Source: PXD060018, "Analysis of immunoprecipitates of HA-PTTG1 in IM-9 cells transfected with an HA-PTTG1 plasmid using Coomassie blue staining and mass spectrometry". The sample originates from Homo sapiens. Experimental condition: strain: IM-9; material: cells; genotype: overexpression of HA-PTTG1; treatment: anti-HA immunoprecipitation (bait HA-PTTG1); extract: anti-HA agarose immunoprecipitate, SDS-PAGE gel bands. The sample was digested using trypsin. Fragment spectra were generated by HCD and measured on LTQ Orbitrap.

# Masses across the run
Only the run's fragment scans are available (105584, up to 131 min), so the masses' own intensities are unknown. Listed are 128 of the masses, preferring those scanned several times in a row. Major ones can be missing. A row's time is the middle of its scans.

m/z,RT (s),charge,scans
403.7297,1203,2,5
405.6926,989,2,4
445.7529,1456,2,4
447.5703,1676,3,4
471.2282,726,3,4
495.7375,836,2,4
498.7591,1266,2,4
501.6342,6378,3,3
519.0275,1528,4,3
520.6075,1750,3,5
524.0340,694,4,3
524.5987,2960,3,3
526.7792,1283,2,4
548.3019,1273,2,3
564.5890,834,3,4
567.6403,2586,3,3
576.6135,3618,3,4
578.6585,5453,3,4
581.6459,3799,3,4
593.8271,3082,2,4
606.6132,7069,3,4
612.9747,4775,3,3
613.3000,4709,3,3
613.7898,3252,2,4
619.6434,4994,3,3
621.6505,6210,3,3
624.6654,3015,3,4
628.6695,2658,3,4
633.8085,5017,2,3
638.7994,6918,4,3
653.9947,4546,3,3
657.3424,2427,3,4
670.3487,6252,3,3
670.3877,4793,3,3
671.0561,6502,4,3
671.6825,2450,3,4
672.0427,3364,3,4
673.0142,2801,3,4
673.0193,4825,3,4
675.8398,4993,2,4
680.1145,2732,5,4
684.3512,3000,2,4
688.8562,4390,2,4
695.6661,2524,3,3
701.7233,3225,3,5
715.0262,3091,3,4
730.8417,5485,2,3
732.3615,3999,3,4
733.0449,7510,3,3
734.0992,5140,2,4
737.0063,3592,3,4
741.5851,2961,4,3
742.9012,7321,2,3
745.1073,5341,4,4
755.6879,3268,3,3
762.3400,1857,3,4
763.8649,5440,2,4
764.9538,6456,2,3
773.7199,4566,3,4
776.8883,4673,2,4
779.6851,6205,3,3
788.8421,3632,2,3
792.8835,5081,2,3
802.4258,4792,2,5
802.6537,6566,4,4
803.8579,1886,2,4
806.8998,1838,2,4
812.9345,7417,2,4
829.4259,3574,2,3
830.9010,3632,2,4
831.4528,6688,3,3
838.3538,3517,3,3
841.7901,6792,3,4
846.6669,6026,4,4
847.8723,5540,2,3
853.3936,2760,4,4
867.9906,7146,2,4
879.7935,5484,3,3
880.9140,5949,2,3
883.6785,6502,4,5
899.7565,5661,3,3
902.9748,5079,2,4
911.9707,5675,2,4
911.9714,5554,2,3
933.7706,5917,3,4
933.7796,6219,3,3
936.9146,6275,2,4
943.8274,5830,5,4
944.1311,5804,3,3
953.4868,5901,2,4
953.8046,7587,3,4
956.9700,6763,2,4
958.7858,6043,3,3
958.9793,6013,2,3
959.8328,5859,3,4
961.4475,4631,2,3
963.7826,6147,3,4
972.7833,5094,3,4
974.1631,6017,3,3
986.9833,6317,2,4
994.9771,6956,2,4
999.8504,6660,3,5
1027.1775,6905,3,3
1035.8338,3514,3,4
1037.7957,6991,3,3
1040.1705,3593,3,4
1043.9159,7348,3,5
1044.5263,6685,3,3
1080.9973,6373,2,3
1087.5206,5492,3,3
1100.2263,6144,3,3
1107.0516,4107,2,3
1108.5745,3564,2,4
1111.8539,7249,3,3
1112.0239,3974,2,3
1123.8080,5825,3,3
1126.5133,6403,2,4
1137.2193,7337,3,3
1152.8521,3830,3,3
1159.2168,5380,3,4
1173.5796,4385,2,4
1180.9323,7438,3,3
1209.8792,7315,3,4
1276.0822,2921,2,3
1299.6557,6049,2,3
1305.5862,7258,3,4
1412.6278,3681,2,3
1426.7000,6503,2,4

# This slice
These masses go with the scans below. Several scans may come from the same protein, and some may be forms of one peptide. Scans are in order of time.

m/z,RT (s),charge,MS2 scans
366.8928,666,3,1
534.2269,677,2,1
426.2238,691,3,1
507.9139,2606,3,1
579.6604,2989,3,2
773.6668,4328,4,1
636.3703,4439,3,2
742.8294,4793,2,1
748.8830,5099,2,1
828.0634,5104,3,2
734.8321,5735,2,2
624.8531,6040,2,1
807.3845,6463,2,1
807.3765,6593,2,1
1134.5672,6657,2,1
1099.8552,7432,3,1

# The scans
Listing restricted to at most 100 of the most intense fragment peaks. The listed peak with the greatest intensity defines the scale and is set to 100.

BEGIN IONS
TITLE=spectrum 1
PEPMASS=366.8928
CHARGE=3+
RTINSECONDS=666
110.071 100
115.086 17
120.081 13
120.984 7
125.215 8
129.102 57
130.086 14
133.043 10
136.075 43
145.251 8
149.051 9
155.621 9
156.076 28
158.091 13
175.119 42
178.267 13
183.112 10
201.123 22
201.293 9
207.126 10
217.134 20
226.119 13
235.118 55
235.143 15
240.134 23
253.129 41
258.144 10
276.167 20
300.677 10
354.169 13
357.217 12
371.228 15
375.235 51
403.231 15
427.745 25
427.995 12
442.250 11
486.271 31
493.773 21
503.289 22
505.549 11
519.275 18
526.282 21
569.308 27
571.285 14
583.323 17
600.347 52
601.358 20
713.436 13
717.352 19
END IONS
Identified fragments: 158.09 y1-NH3+ | 175.12 y1+ | 240.13 b2-H2O+ | 258.14 b2+ | 276.17 y2+ | 300.68 y5++ | 357.22 y6++ | 371.23 internal EKL | 375.24 y3+ | 486.27 y4-NH3+ | 503.29 y4+ | 583.32 y5-NH3+ | 600.35 y5+ | 713.44 y6+
Suggested sequence: KEKLPQVTR
Reliability: 99%
Protein: Actin-like protein 6A (ACTL6A, O96019)

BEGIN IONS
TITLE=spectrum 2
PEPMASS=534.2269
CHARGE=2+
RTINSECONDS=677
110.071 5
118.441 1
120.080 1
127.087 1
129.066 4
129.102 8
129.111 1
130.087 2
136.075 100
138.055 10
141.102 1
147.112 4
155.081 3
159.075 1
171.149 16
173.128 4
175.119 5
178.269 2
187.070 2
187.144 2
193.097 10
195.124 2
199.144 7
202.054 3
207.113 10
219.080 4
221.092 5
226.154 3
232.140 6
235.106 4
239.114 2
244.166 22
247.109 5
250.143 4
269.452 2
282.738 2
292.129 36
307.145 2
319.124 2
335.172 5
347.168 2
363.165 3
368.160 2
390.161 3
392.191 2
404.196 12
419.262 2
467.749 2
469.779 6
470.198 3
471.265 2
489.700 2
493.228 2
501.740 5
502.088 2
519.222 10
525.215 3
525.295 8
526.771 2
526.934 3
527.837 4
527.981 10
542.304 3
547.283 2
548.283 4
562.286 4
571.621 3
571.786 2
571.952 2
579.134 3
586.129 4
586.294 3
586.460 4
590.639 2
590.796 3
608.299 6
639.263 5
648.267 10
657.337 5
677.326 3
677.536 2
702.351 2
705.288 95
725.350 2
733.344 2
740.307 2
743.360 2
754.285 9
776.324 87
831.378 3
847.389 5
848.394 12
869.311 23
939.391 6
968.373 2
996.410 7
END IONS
Identified fragments: 129.07 b2+ | 129.10 y1-H2O+ | 130.09 y1-NH3+ | 136.08 immonium Y | 147.11 y1+ | 159.08 internal GE-CO | 187.07 internal GE | 193.10 internal GY-CO | 207.11 internal YA-CO | 221.09 internal GY | 226.15 y2-H2O+ | 235.11 internal YA | 244.17 y2+ | 292.13 b3+ | 335.17 a4+ | 363.17 b4+ | 404.20 y3+ | 470.20 y8++ | 489.70 y9-H2O++ | 519.22 y4+ | 648.27 y5+ | 705.29 y6+ | 776.32 y7+ | 939.39 y8+ | 996.41 y9+
Suggested sequence: AGYAGEDC(cam)PK
Reliability: 99%
Protein: Actin-like protein 6A (ACTL6A, O96019) (or a close relative)

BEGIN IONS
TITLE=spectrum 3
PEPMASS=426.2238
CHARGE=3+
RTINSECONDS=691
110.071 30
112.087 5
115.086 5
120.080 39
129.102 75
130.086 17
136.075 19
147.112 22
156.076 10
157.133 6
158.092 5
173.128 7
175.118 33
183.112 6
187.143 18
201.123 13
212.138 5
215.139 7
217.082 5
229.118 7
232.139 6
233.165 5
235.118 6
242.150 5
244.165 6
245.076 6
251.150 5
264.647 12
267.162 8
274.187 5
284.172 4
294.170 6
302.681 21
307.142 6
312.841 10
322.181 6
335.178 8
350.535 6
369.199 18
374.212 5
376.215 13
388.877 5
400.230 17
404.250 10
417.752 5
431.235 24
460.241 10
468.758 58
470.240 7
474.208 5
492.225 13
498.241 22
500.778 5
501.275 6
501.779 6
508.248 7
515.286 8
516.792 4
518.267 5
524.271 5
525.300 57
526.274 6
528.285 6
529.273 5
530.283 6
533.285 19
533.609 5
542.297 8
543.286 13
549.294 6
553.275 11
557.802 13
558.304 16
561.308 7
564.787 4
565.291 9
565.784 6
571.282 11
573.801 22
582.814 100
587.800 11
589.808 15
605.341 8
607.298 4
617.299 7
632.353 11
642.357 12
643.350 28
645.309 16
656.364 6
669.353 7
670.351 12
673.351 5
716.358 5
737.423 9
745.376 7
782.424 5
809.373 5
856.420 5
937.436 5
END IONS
Identified fragments: none made
Suggested sequence: unknown

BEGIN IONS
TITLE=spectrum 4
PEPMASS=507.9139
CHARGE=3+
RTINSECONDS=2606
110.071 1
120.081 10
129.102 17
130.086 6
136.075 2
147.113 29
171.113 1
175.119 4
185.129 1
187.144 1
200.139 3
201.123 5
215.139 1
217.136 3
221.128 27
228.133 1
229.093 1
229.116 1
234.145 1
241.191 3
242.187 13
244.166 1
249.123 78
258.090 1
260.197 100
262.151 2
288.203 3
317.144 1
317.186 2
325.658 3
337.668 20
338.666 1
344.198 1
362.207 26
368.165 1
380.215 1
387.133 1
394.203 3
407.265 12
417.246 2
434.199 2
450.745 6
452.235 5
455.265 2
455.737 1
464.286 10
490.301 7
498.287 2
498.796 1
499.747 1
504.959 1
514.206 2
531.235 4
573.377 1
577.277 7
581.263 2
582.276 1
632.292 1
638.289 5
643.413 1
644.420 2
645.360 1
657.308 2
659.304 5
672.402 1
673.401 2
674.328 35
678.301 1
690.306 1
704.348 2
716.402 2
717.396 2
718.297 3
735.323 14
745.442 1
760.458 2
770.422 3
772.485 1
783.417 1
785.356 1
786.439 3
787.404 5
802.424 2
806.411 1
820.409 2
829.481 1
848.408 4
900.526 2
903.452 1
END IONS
Identified fragments: 120.08 immonium F | 175.12 y1+ | 200.14 b2+ | 288.20 y2+ | 337.67 y5++ | 368.17 b7++ | 387.13 internal PC(cam)E | 417.25 y3+ | 514.21 b5-NH3+ | 531.24 b5+ | 577.28 y4+ | 657.31 y5-NH3+ | 674.33 y5+ | 678.30 b6+ | 718.30 b7-NH3+ | 735.32 b7+ | 820.41 a8+ | 848.41 b8+
Suggested sequence: KAC(cam)GNFGIPC(cam)ELR
Reliability: 99%
Protein: Bifunctional phosphoribosylaminoimidazole carboxylase/phosphoribosylaminoimidazole succinocarboxamide synthetase (PAICS, P22234)

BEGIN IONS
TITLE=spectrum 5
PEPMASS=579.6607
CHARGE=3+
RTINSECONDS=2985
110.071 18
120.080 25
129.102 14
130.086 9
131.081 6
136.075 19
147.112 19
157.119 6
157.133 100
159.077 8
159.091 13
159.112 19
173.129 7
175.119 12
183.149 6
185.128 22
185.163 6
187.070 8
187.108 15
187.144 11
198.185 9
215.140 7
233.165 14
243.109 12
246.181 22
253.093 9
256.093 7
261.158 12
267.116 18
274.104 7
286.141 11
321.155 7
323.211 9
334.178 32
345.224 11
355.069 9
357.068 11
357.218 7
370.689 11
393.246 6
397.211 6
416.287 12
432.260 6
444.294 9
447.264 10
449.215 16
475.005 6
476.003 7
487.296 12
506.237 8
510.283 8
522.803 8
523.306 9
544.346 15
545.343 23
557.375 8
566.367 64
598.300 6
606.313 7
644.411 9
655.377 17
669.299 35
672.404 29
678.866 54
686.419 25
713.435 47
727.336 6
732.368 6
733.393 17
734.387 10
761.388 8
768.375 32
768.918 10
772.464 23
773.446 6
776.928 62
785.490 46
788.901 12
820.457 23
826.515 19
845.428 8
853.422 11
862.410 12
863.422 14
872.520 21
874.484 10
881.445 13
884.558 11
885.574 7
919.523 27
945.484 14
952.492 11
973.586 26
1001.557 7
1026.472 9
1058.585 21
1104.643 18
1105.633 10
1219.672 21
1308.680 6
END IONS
Identified fragments: 110.07 immonium H | 129.10 y1-H2O+ | 130.09 y1-NH3+ | 136.08 immonium Y | 147.11 y1+ | 157.13 a2+ | 185.13 b2+ | 246.18 y2+ | 393.25 y7++ | 416.29 y4+ | 449.22 internal PVHD | 506.24 internal PVHDG | 544.35 y5+ | 655.38 y6-NH3+ | 669.30 internal PVHDGY | 672.40 y6+ | 678.87 y12++ | 776.93 y14++ | 785.49 y7+ | 853.42 b8+ | 884.56 y8+ | 952.49 b9+ | 1104.64 y10+ | 1219.67 y11+
Suggested sequence: AIPVHDGYVLQQGIVK
Reliability: 99%
Protein: Actin-like protein 6A (ACTL6A, O96019) (or a close relative)

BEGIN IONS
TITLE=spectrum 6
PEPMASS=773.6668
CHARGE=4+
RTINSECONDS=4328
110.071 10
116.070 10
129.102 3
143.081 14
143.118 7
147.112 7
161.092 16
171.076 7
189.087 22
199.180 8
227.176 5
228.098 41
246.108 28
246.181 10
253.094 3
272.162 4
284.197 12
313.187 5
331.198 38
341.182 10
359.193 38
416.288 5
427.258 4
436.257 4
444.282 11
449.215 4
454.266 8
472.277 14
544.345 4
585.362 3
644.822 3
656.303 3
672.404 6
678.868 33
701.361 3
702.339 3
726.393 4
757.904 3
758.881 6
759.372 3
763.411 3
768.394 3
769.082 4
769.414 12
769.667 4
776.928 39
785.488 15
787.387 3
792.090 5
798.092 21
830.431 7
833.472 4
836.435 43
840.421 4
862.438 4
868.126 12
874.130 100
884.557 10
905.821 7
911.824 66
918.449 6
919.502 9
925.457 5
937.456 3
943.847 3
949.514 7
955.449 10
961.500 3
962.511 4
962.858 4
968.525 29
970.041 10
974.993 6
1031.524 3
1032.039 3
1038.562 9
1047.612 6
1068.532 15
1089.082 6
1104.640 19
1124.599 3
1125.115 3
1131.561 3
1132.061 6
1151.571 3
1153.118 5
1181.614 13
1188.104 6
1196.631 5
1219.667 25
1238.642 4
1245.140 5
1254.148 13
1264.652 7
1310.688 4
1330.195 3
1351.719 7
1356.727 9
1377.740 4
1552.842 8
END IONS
Relative to scan 5, the neutral mass is about 1354.68 Da heavier. Shared peaks include that scan's y5+, y6+, y7+, y8+, y10+, y11+, y12++ and y14++.
Identified fragments: 110.07 immonium H | 129.10 y1-H2O+ | 147.11 y1+ | 161.09 a2+ | 171.08 b2-H2O+ | 189.09 b2+ | 199.18 internal LI-CO | 227.18 internal LI | 228.10 b3-H2O+ | 246.11 b3+ | 246.18 y2+ | 253.09 internal HD | 272.16 internal TGL | 284.20 internal GLI | 331.20 a4+ | 341.18 b4-H2O+ | 359.19 b4+ | 416.29 y4+ | 444.28 a5+ | 449.22 internal PVHD | 454.27 b5-H2O+ | 472.28 b5+ | 544.35 y5+ | 585.36 b6+ | 672.40 y6+ | 678.87 y12++ | 726.39 y20+++ | 769.08 y22+++ | 769.41 parent-NH3++++ | 769.67 parent-NH3++++ iso1 | 776.93 y14++ | 785.49 y7+ | 798.09 y23+++ | 833.47 y15++ | 836.44 y24+++ | 874.13 y25+++ | 884.56 y8+ | 911.82 y26+++ | 949.51 y27+++ | 968.53 y28+++ | 970.04 y18++ | 1038.56 y19++ | 1047.61 y9+ | 1089.08 y20++ | 1104.64 y10+ | 1124.60 y21++ | 1153.12 y22++ | 1196.63 y23++ | 1219.67 y11+ | 1245.14 y24-H2O++ | 1254.15 y24++ | 1310.69 y25++ | 1356.73 y12+ | 1552.84 y14+
Suggested sequence: STGLILDSGATHTTAIPVHDGYVLQQGIVK
Reliability: 99%
Protein: Actin-like protein 6A (ACTL6A, O96019)

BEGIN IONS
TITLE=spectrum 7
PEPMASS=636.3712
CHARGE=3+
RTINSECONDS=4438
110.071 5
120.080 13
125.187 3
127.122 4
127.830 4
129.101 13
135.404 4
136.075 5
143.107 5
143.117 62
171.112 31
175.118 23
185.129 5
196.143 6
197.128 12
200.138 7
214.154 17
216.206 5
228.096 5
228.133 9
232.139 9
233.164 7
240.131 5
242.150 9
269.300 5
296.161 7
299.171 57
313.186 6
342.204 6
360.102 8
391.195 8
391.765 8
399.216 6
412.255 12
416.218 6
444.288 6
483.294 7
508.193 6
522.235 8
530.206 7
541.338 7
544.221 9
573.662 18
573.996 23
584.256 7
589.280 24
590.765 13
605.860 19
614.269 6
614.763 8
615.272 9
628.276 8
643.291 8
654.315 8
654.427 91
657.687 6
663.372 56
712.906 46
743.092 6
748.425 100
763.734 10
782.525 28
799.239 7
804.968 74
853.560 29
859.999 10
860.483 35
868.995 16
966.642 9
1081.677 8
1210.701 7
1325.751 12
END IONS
Identified fragments: none made
Suggested sequence: no confident match

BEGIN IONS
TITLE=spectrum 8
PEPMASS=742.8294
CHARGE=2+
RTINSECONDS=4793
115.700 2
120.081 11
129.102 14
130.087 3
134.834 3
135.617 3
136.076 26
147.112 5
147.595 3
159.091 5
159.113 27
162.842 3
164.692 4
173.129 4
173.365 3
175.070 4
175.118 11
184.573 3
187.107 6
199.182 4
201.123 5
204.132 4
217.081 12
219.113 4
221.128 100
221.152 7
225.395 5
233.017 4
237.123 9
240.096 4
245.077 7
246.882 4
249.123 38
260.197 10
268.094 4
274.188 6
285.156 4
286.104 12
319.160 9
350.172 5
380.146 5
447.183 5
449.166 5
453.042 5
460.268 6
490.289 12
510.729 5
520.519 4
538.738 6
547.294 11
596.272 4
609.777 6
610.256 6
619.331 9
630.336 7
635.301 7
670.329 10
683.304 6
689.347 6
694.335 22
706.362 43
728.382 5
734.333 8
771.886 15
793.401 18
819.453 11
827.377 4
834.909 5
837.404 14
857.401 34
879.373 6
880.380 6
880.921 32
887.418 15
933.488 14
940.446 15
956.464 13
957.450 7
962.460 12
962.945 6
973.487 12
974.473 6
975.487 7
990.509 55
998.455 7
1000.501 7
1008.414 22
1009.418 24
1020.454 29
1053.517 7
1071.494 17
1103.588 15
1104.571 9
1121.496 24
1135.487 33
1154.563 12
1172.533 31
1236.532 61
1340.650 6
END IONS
Identified fragments: 120.08 immonium F | 136.08 immonium Y | 159.09 immonium W | 175.12 y1+ | 221.13 a2+ | 249.12 b2+ | 274.19 y2+ | 350.17 b3+ | 380.15 internal TDY | 447.18 b4-H2O+ | 460.27 y3+ | 510.73 y7++ | 547.29 y4+ | 609.78 y9-H2O++ | 610.26 b5-H2O+ | 630.34 y5-CH4SO+ | 683.30 y10-H2O++ | 694.34 y5+ | 793.40 y6-CH4SO+ | 857.40 y6+ | 956.46 y7-CH4SO+ | 1020.45 y7+ | 1071.49 y8-CH4SO+ | 1135.49 y8+ | 1172.53 y9-CH4SO+ | 1236.53 y9+
Suggested sequence: TFTDYYM(ox)SWVR
Reliability: 99%

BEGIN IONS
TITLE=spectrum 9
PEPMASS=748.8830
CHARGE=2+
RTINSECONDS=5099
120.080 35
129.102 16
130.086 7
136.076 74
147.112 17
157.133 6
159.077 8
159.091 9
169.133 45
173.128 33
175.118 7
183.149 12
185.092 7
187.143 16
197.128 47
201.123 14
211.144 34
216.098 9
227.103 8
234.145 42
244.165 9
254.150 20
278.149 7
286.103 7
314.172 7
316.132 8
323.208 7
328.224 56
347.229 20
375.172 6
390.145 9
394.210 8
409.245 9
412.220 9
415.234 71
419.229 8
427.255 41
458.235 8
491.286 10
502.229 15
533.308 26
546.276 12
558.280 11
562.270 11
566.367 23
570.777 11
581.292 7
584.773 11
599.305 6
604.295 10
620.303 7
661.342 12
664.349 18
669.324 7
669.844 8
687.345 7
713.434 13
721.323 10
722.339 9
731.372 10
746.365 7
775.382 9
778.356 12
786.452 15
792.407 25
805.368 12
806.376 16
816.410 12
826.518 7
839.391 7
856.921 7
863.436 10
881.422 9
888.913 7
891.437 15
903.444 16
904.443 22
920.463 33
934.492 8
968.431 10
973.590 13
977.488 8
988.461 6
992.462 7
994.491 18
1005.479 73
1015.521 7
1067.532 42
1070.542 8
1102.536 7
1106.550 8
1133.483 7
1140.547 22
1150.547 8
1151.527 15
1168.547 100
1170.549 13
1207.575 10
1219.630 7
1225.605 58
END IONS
Identified fragments: 120.08 immonium F | 129.10 y1-H2O+ | 130.09 y1-NH3+ | 147.11 y1+ | 159.08 b2+ | 159.09 immonium W | 234.15 y2+ | 244.17 a3+ | 254.15 b3-H2O+ | 347.23 y3+ | 412.22 b5-H2O+ | 419.23 internal LGTF | 533.31 y4+ | 604.30 y10-H2O++ | 664.35 y5+ | 669.84 y11++ | 687.35 b7-H2O+ | 775.38 y6-NH3+ | 792.41 y6+ | 903.44 y7-NH3+ | 920.46 y7+ | 1067.53 y8+ | 1150.55 b10+ | 1225.61 y10+
Suggested sequence: ASLGTFQQMWISK
Reliability: 99%
Protein: Actin-like protein 6A (ACTL6A, O96019) (or a close relative)

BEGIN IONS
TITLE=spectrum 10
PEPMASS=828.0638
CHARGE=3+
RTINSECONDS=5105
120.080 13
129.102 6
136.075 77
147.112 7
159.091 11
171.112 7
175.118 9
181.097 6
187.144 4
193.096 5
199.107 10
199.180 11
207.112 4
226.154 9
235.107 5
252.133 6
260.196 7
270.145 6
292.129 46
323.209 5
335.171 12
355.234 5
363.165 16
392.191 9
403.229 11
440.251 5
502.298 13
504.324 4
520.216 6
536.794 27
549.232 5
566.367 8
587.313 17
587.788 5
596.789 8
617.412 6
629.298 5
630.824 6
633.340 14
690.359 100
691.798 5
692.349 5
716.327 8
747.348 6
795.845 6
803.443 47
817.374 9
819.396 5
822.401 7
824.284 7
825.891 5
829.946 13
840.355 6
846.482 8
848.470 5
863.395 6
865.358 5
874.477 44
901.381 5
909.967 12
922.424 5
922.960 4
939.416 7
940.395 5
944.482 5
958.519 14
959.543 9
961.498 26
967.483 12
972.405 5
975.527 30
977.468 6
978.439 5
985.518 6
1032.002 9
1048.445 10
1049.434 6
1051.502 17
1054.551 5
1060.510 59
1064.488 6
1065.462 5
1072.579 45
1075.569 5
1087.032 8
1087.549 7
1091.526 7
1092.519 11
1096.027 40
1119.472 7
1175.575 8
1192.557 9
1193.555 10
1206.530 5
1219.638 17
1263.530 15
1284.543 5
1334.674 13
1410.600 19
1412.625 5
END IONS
Identified fragments: 120.08 immonium F | 136.08 immonium Y | 171.11 internal IG | 175.12 y1+ | 181.10 internal PT-H2O | 199.11 internal PT | 207.11 internal YA-CO | 226.15 internal PK | 235.11 internal YA | 252.13 internal PTA-H2O | 270.15 internal PTA | 292.13 b3+ | 335.17 a4+ | 363.17 b4+ | 403.23 y3+ | 440.25 internal PKVD | 502.30 y4+ | 536.79 y10++ | 549.23 b6+ | 587.31 internal PKVDF | 633.34 y5+ | 690.36 y6+ | 795.85 b15-H2O++ | 803.44 y7+ | 824.28 b8+ | 829.95 y15++ | 874.48 y8+ | 909.97 y16++ | 967.48 y17++ | 975.53 y9+ | 1032.00 y18++ | 1049.43 b10+ | 1051.50 y19-H2O++ | 1060.51 y19++ | 1072.58 y10+ | 1087.03 y20-H2O++ | 1096.03 y20++ | 1219.64 y11+ | 1263.53 b12+ | 1334.67 y12+ | 1410.60 b13+
Suggested sequence: AGYAGEDC(cam)PKVDFPTAIGMVVER
Reliability: 99%
Protein: Actin-like protein 6A (ACTL6A, O96019)

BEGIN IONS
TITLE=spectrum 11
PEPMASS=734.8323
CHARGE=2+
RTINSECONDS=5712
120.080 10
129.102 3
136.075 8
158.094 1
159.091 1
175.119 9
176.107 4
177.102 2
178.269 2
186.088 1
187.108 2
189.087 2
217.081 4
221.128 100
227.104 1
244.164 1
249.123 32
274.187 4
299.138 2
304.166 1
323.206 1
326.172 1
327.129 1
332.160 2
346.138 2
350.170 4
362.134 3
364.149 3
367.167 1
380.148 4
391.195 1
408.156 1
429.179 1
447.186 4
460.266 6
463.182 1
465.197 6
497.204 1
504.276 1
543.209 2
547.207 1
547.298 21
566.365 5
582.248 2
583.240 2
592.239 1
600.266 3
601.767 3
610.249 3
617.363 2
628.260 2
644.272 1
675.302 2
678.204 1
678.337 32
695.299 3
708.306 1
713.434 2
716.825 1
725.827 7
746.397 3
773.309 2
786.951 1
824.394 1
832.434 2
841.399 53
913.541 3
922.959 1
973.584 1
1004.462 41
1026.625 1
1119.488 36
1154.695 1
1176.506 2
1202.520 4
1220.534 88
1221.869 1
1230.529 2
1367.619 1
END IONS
Compared with scan 8, the neutral mass is about 15.99 Da lighter. Shared peaks include scan 8's b2+, b3+, y1+, y2+, y3+ and y4+. Shifted by that mass: scan 8's y5+ to 678.34, y6+ to 841.40, y7+ to 1004.46, y8+ to 1119.49, y9+ to 1220.53.
Identified fragments: 120.08 immonium F | 136.08 immonium Y | 158.09 y1-NH3+ | 159.09 immonium W | 175.12 y1+ | 189.09 internal TD-CO | 217.08 internal TD | 221.13 a2+ | 249.12 b2+ | 274.19 y2+ | 332.16 b3-H2O+ | 346.14 internal FTD-H2O | 350.17 b3+ | 364.15 internal FTD | 447.19 b4-H2O+ | 460.27 y3+ | 465.20 b4+ | 543.21 internal TDYY | 547.30 y4+ | 600.27 a5+ | 601.77 y9-H2O++ | 610.25 b5-H2O+ | 628.26 b5+ | 675.30 y10-H2O++ | 678.34 y5+ | 725.83 parent-H2O++ | 773.31 b6-H2O+ | 841.40 y6+ | 1004.46 y7+ | 1119.49 y8+ | 1202.52 y9-H2O+ | 1220.53 y9+
Suggested sequence: TFTDYYMSWVR
Reliability: 99%

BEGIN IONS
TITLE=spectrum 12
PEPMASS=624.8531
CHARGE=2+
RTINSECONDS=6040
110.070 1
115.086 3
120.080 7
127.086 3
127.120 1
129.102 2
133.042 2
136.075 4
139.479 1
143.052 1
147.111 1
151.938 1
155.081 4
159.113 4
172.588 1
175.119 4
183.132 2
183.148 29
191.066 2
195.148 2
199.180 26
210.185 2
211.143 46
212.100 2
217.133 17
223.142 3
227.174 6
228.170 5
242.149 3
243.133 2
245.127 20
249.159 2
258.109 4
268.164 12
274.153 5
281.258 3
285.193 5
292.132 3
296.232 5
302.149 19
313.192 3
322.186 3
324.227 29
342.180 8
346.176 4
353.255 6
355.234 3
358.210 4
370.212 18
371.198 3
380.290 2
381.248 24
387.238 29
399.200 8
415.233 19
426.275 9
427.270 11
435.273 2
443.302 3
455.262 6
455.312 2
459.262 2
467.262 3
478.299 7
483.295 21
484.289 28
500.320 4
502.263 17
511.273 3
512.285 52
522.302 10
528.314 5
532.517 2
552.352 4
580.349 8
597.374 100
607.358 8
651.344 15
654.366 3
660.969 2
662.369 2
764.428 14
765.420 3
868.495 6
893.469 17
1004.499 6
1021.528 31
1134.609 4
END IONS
Identified fragments: 120.08 immonium F | 175.12 y1+ | 199.18 a2+ | 227.17 b2+ | 322.19 y2+ | 355.23 b3+ | 435.27 y3+ | 502.26 y8-H2O++ | 511.27 y8++ | 522.30 y4+ | 651.34 y5+ | 764.43 y6+ | 893.47 y7+ | 1004.50 y8-NH3+ | 1021.53 y8+ | 1134.61 y9+
Suggested sequence: IIQELESLFR isolated at M+1
Reliability: 90%
Alternatives: KVQQLM(ox)TKEK, 5%
The fragments do not clearly separate these candidates.

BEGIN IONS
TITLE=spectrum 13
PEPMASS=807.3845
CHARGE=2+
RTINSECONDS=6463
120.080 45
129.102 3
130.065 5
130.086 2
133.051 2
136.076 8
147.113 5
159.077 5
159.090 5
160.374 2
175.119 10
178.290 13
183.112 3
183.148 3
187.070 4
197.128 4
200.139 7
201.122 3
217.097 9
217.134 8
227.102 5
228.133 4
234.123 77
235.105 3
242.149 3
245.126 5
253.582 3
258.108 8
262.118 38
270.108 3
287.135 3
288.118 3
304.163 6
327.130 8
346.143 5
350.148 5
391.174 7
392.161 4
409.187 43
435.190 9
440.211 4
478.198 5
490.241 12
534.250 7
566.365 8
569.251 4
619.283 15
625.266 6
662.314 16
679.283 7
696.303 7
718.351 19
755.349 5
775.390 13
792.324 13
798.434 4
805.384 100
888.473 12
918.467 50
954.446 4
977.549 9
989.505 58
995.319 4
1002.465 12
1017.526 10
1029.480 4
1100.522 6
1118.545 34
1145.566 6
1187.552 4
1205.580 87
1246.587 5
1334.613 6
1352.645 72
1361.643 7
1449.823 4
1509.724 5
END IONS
Identified fragments: 120.08 immonium F | 159.09 immonium W | 175.12 y1+ | 183.11 internal IS-H2O | 201.12 internal IS | 234.12 a2+ | 262.12 b2+ | 270.11 internal SEA-H2O | 287.14 y2-NH3+ | 288.12 internal SEA | 304.16 y2+ | 391.17 b3-H2O+ | 392.16 b3-NH3+ | 409.19 b3+ | 435.19 internal FSEA | 490.24 y3+ | 619.28 y4+ | 625.27 b5+ | 696.30 b6+ | 718.35 y5+ | 805.38 y6+ | 918.47 y7+ | 989.51 y8+ | 1118.55 y9+ | 1205.58 y10+ | 1352.65 y11+
Suggested sequence: NFFSEAISVEWER
Reliability: 99%

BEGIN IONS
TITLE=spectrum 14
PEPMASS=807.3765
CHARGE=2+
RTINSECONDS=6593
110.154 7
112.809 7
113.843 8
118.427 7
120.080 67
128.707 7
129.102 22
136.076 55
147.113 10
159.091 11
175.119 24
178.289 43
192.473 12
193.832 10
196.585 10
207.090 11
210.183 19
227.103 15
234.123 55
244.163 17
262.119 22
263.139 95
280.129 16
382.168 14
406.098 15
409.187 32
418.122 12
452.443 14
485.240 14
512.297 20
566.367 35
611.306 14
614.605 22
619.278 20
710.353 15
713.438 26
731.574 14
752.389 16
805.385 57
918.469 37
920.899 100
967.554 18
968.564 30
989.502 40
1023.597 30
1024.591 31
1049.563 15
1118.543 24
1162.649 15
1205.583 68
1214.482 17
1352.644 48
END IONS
Same precursor as scan 13, but 2 min later. Shared peaks include that scan's y1+, y4+, y6+, y7+, y8+, y9+, y10+ and y11+.
Identified fragments: 120.08 immonium F | 159.09 immonium W | 175.12 y1+ | 234.12 a2+ | 262.12 b2+ | 409.19 b3+ | 619.28 y4+ | 805.39 y6+ | 918.47 y7+ | 989.50 y8+ | 1118.54 y9+ | 1205.58 y10+ | 1352.64 y11+
Suggested sequence: NFFSEAISVEWER
Reliability: 90%

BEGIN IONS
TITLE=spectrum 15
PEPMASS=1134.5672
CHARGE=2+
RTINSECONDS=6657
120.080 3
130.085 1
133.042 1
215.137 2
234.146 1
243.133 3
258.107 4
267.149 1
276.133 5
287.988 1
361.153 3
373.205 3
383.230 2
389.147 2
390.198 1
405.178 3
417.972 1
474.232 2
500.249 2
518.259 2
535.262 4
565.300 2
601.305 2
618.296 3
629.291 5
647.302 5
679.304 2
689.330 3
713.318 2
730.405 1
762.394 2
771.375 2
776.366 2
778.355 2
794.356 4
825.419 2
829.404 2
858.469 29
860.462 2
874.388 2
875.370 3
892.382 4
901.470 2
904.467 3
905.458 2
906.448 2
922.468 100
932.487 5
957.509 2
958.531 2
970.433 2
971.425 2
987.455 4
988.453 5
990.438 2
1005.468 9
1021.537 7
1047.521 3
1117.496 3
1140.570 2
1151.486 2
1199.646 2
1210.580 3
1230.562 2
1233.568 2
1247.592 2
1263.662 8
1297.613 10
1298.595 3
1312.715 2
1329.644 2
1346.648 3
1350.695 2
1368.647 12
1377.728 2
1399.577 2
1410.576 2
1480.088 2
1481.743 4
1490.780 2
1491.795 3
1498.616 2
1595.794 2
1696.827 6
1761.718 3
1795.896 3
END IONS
Identified fragments: 120.08 immonium F | 130.09 y1-NH3+ | 215.14 a2+ | 234.15 y2+ | 243.13 b2+ | 258.11 internal QE | 276.13 internal FQ | 389.15 internal QEM | 390.20 b3+ | 405.18 internal FQE | 500.25 b4-H2O+ | 518.26 b4+ | 565.30 y5+ | 618.30 internal PPYM(ox)I | 629.29 b5-H2O+ | 647.30 b5+ | 689.33 internal PPYM(ox)IA | 825.42 y7+ | 858.47 y8-CH4SO+ | 875.37 b7-NH3+ | 892.38 b7+ | 904.47 y8-H2O+ | 922.47 y8+ | 987.46 b8-H2O+ | 988.45 b8-NH3+ | 1005.47 b8+ | 1021.54 y9+ | 1117.50 b9-NH3+ | 1230.56 b10-NH3+ | 1247.59 b10+ | 1263.66 y11+ | 1329.64 b11-NH3+ | 1346.65 b11+ | 1490.78 y13+ | 1491.80 y13+ iso1
Suggested sequence: ELFQEMNIELVPPYM(ox)IASK
Reliability: 99%
Protein: Actin-like protein 6A (ACTL6A, O96019)

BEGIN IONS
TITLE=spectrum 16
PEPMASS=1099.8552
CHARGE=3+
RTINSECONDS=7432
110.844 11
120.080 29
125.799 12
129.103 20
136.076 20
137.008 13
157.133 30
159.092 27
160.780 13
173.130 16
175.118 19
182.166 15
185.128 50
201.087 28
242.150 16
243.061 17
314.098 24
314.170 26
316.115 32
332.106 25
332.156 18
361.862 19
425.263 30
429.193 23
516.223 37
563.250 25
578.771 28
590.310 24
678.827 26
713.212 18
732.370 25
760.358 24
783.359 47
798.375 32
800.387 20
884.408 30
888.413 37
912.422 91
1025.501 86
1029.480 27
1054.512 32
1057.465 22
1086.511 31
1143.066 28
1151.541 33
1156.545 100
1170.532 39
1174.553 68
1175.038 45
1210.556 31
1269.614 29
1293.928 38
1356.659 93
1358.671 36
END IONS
Identified fragments: none made
Suggested sequence: none found

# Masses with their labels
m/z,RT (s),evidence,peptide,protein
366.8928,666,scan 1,KEKLPQVTR,ACTL6A
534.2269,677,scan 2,AGYAGEDC(cam)PK,ACTL6A (or a close relative)
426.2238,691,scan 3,unknown,-
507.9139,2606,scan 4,KAC(cam)GNFGIPC(cam)ELR,PAICS
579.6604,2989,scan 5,AIPVHDGYVLQQGIVK,ACTL6A (or a close relative)
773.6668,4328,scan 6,STGLILDSGATHTTAIPVHDGYVLQQGIVK,ACTL6A
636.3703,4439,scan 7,unknown,-
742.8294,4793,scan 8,TFTDYYM(ox)SWVR,-
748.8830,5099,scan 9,ASLGTFQQMWISK,ACTL6A (or a close relative)
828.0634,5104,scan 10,AGYAGEDC(cam)PKVDFPTAIGMVVER,ACTL6A
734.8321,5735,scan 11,TFTDYYMSWVR,-
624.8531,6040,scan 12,IIQELESLFR isolated at M+1,-
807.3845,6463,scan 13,NFFSEAISVEWER,-
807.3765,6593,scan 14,NFFSEAISVEWER,-
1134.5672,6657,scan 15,ELFQEMNIELVPPYM(ox)IASK,ACTL6A
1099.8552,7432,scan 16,unknown,-

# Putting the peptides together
- Scans 1, 2, 5, 6, 9, 10 and 15: 7 peptides of Actin-like protein 6A (ACTL6A, O96019). These scans cover residues 25-47, 165-194, 208-226, 240-248 and 401-413 of its 429 residues. 3 of the peptides could also come from a close relative.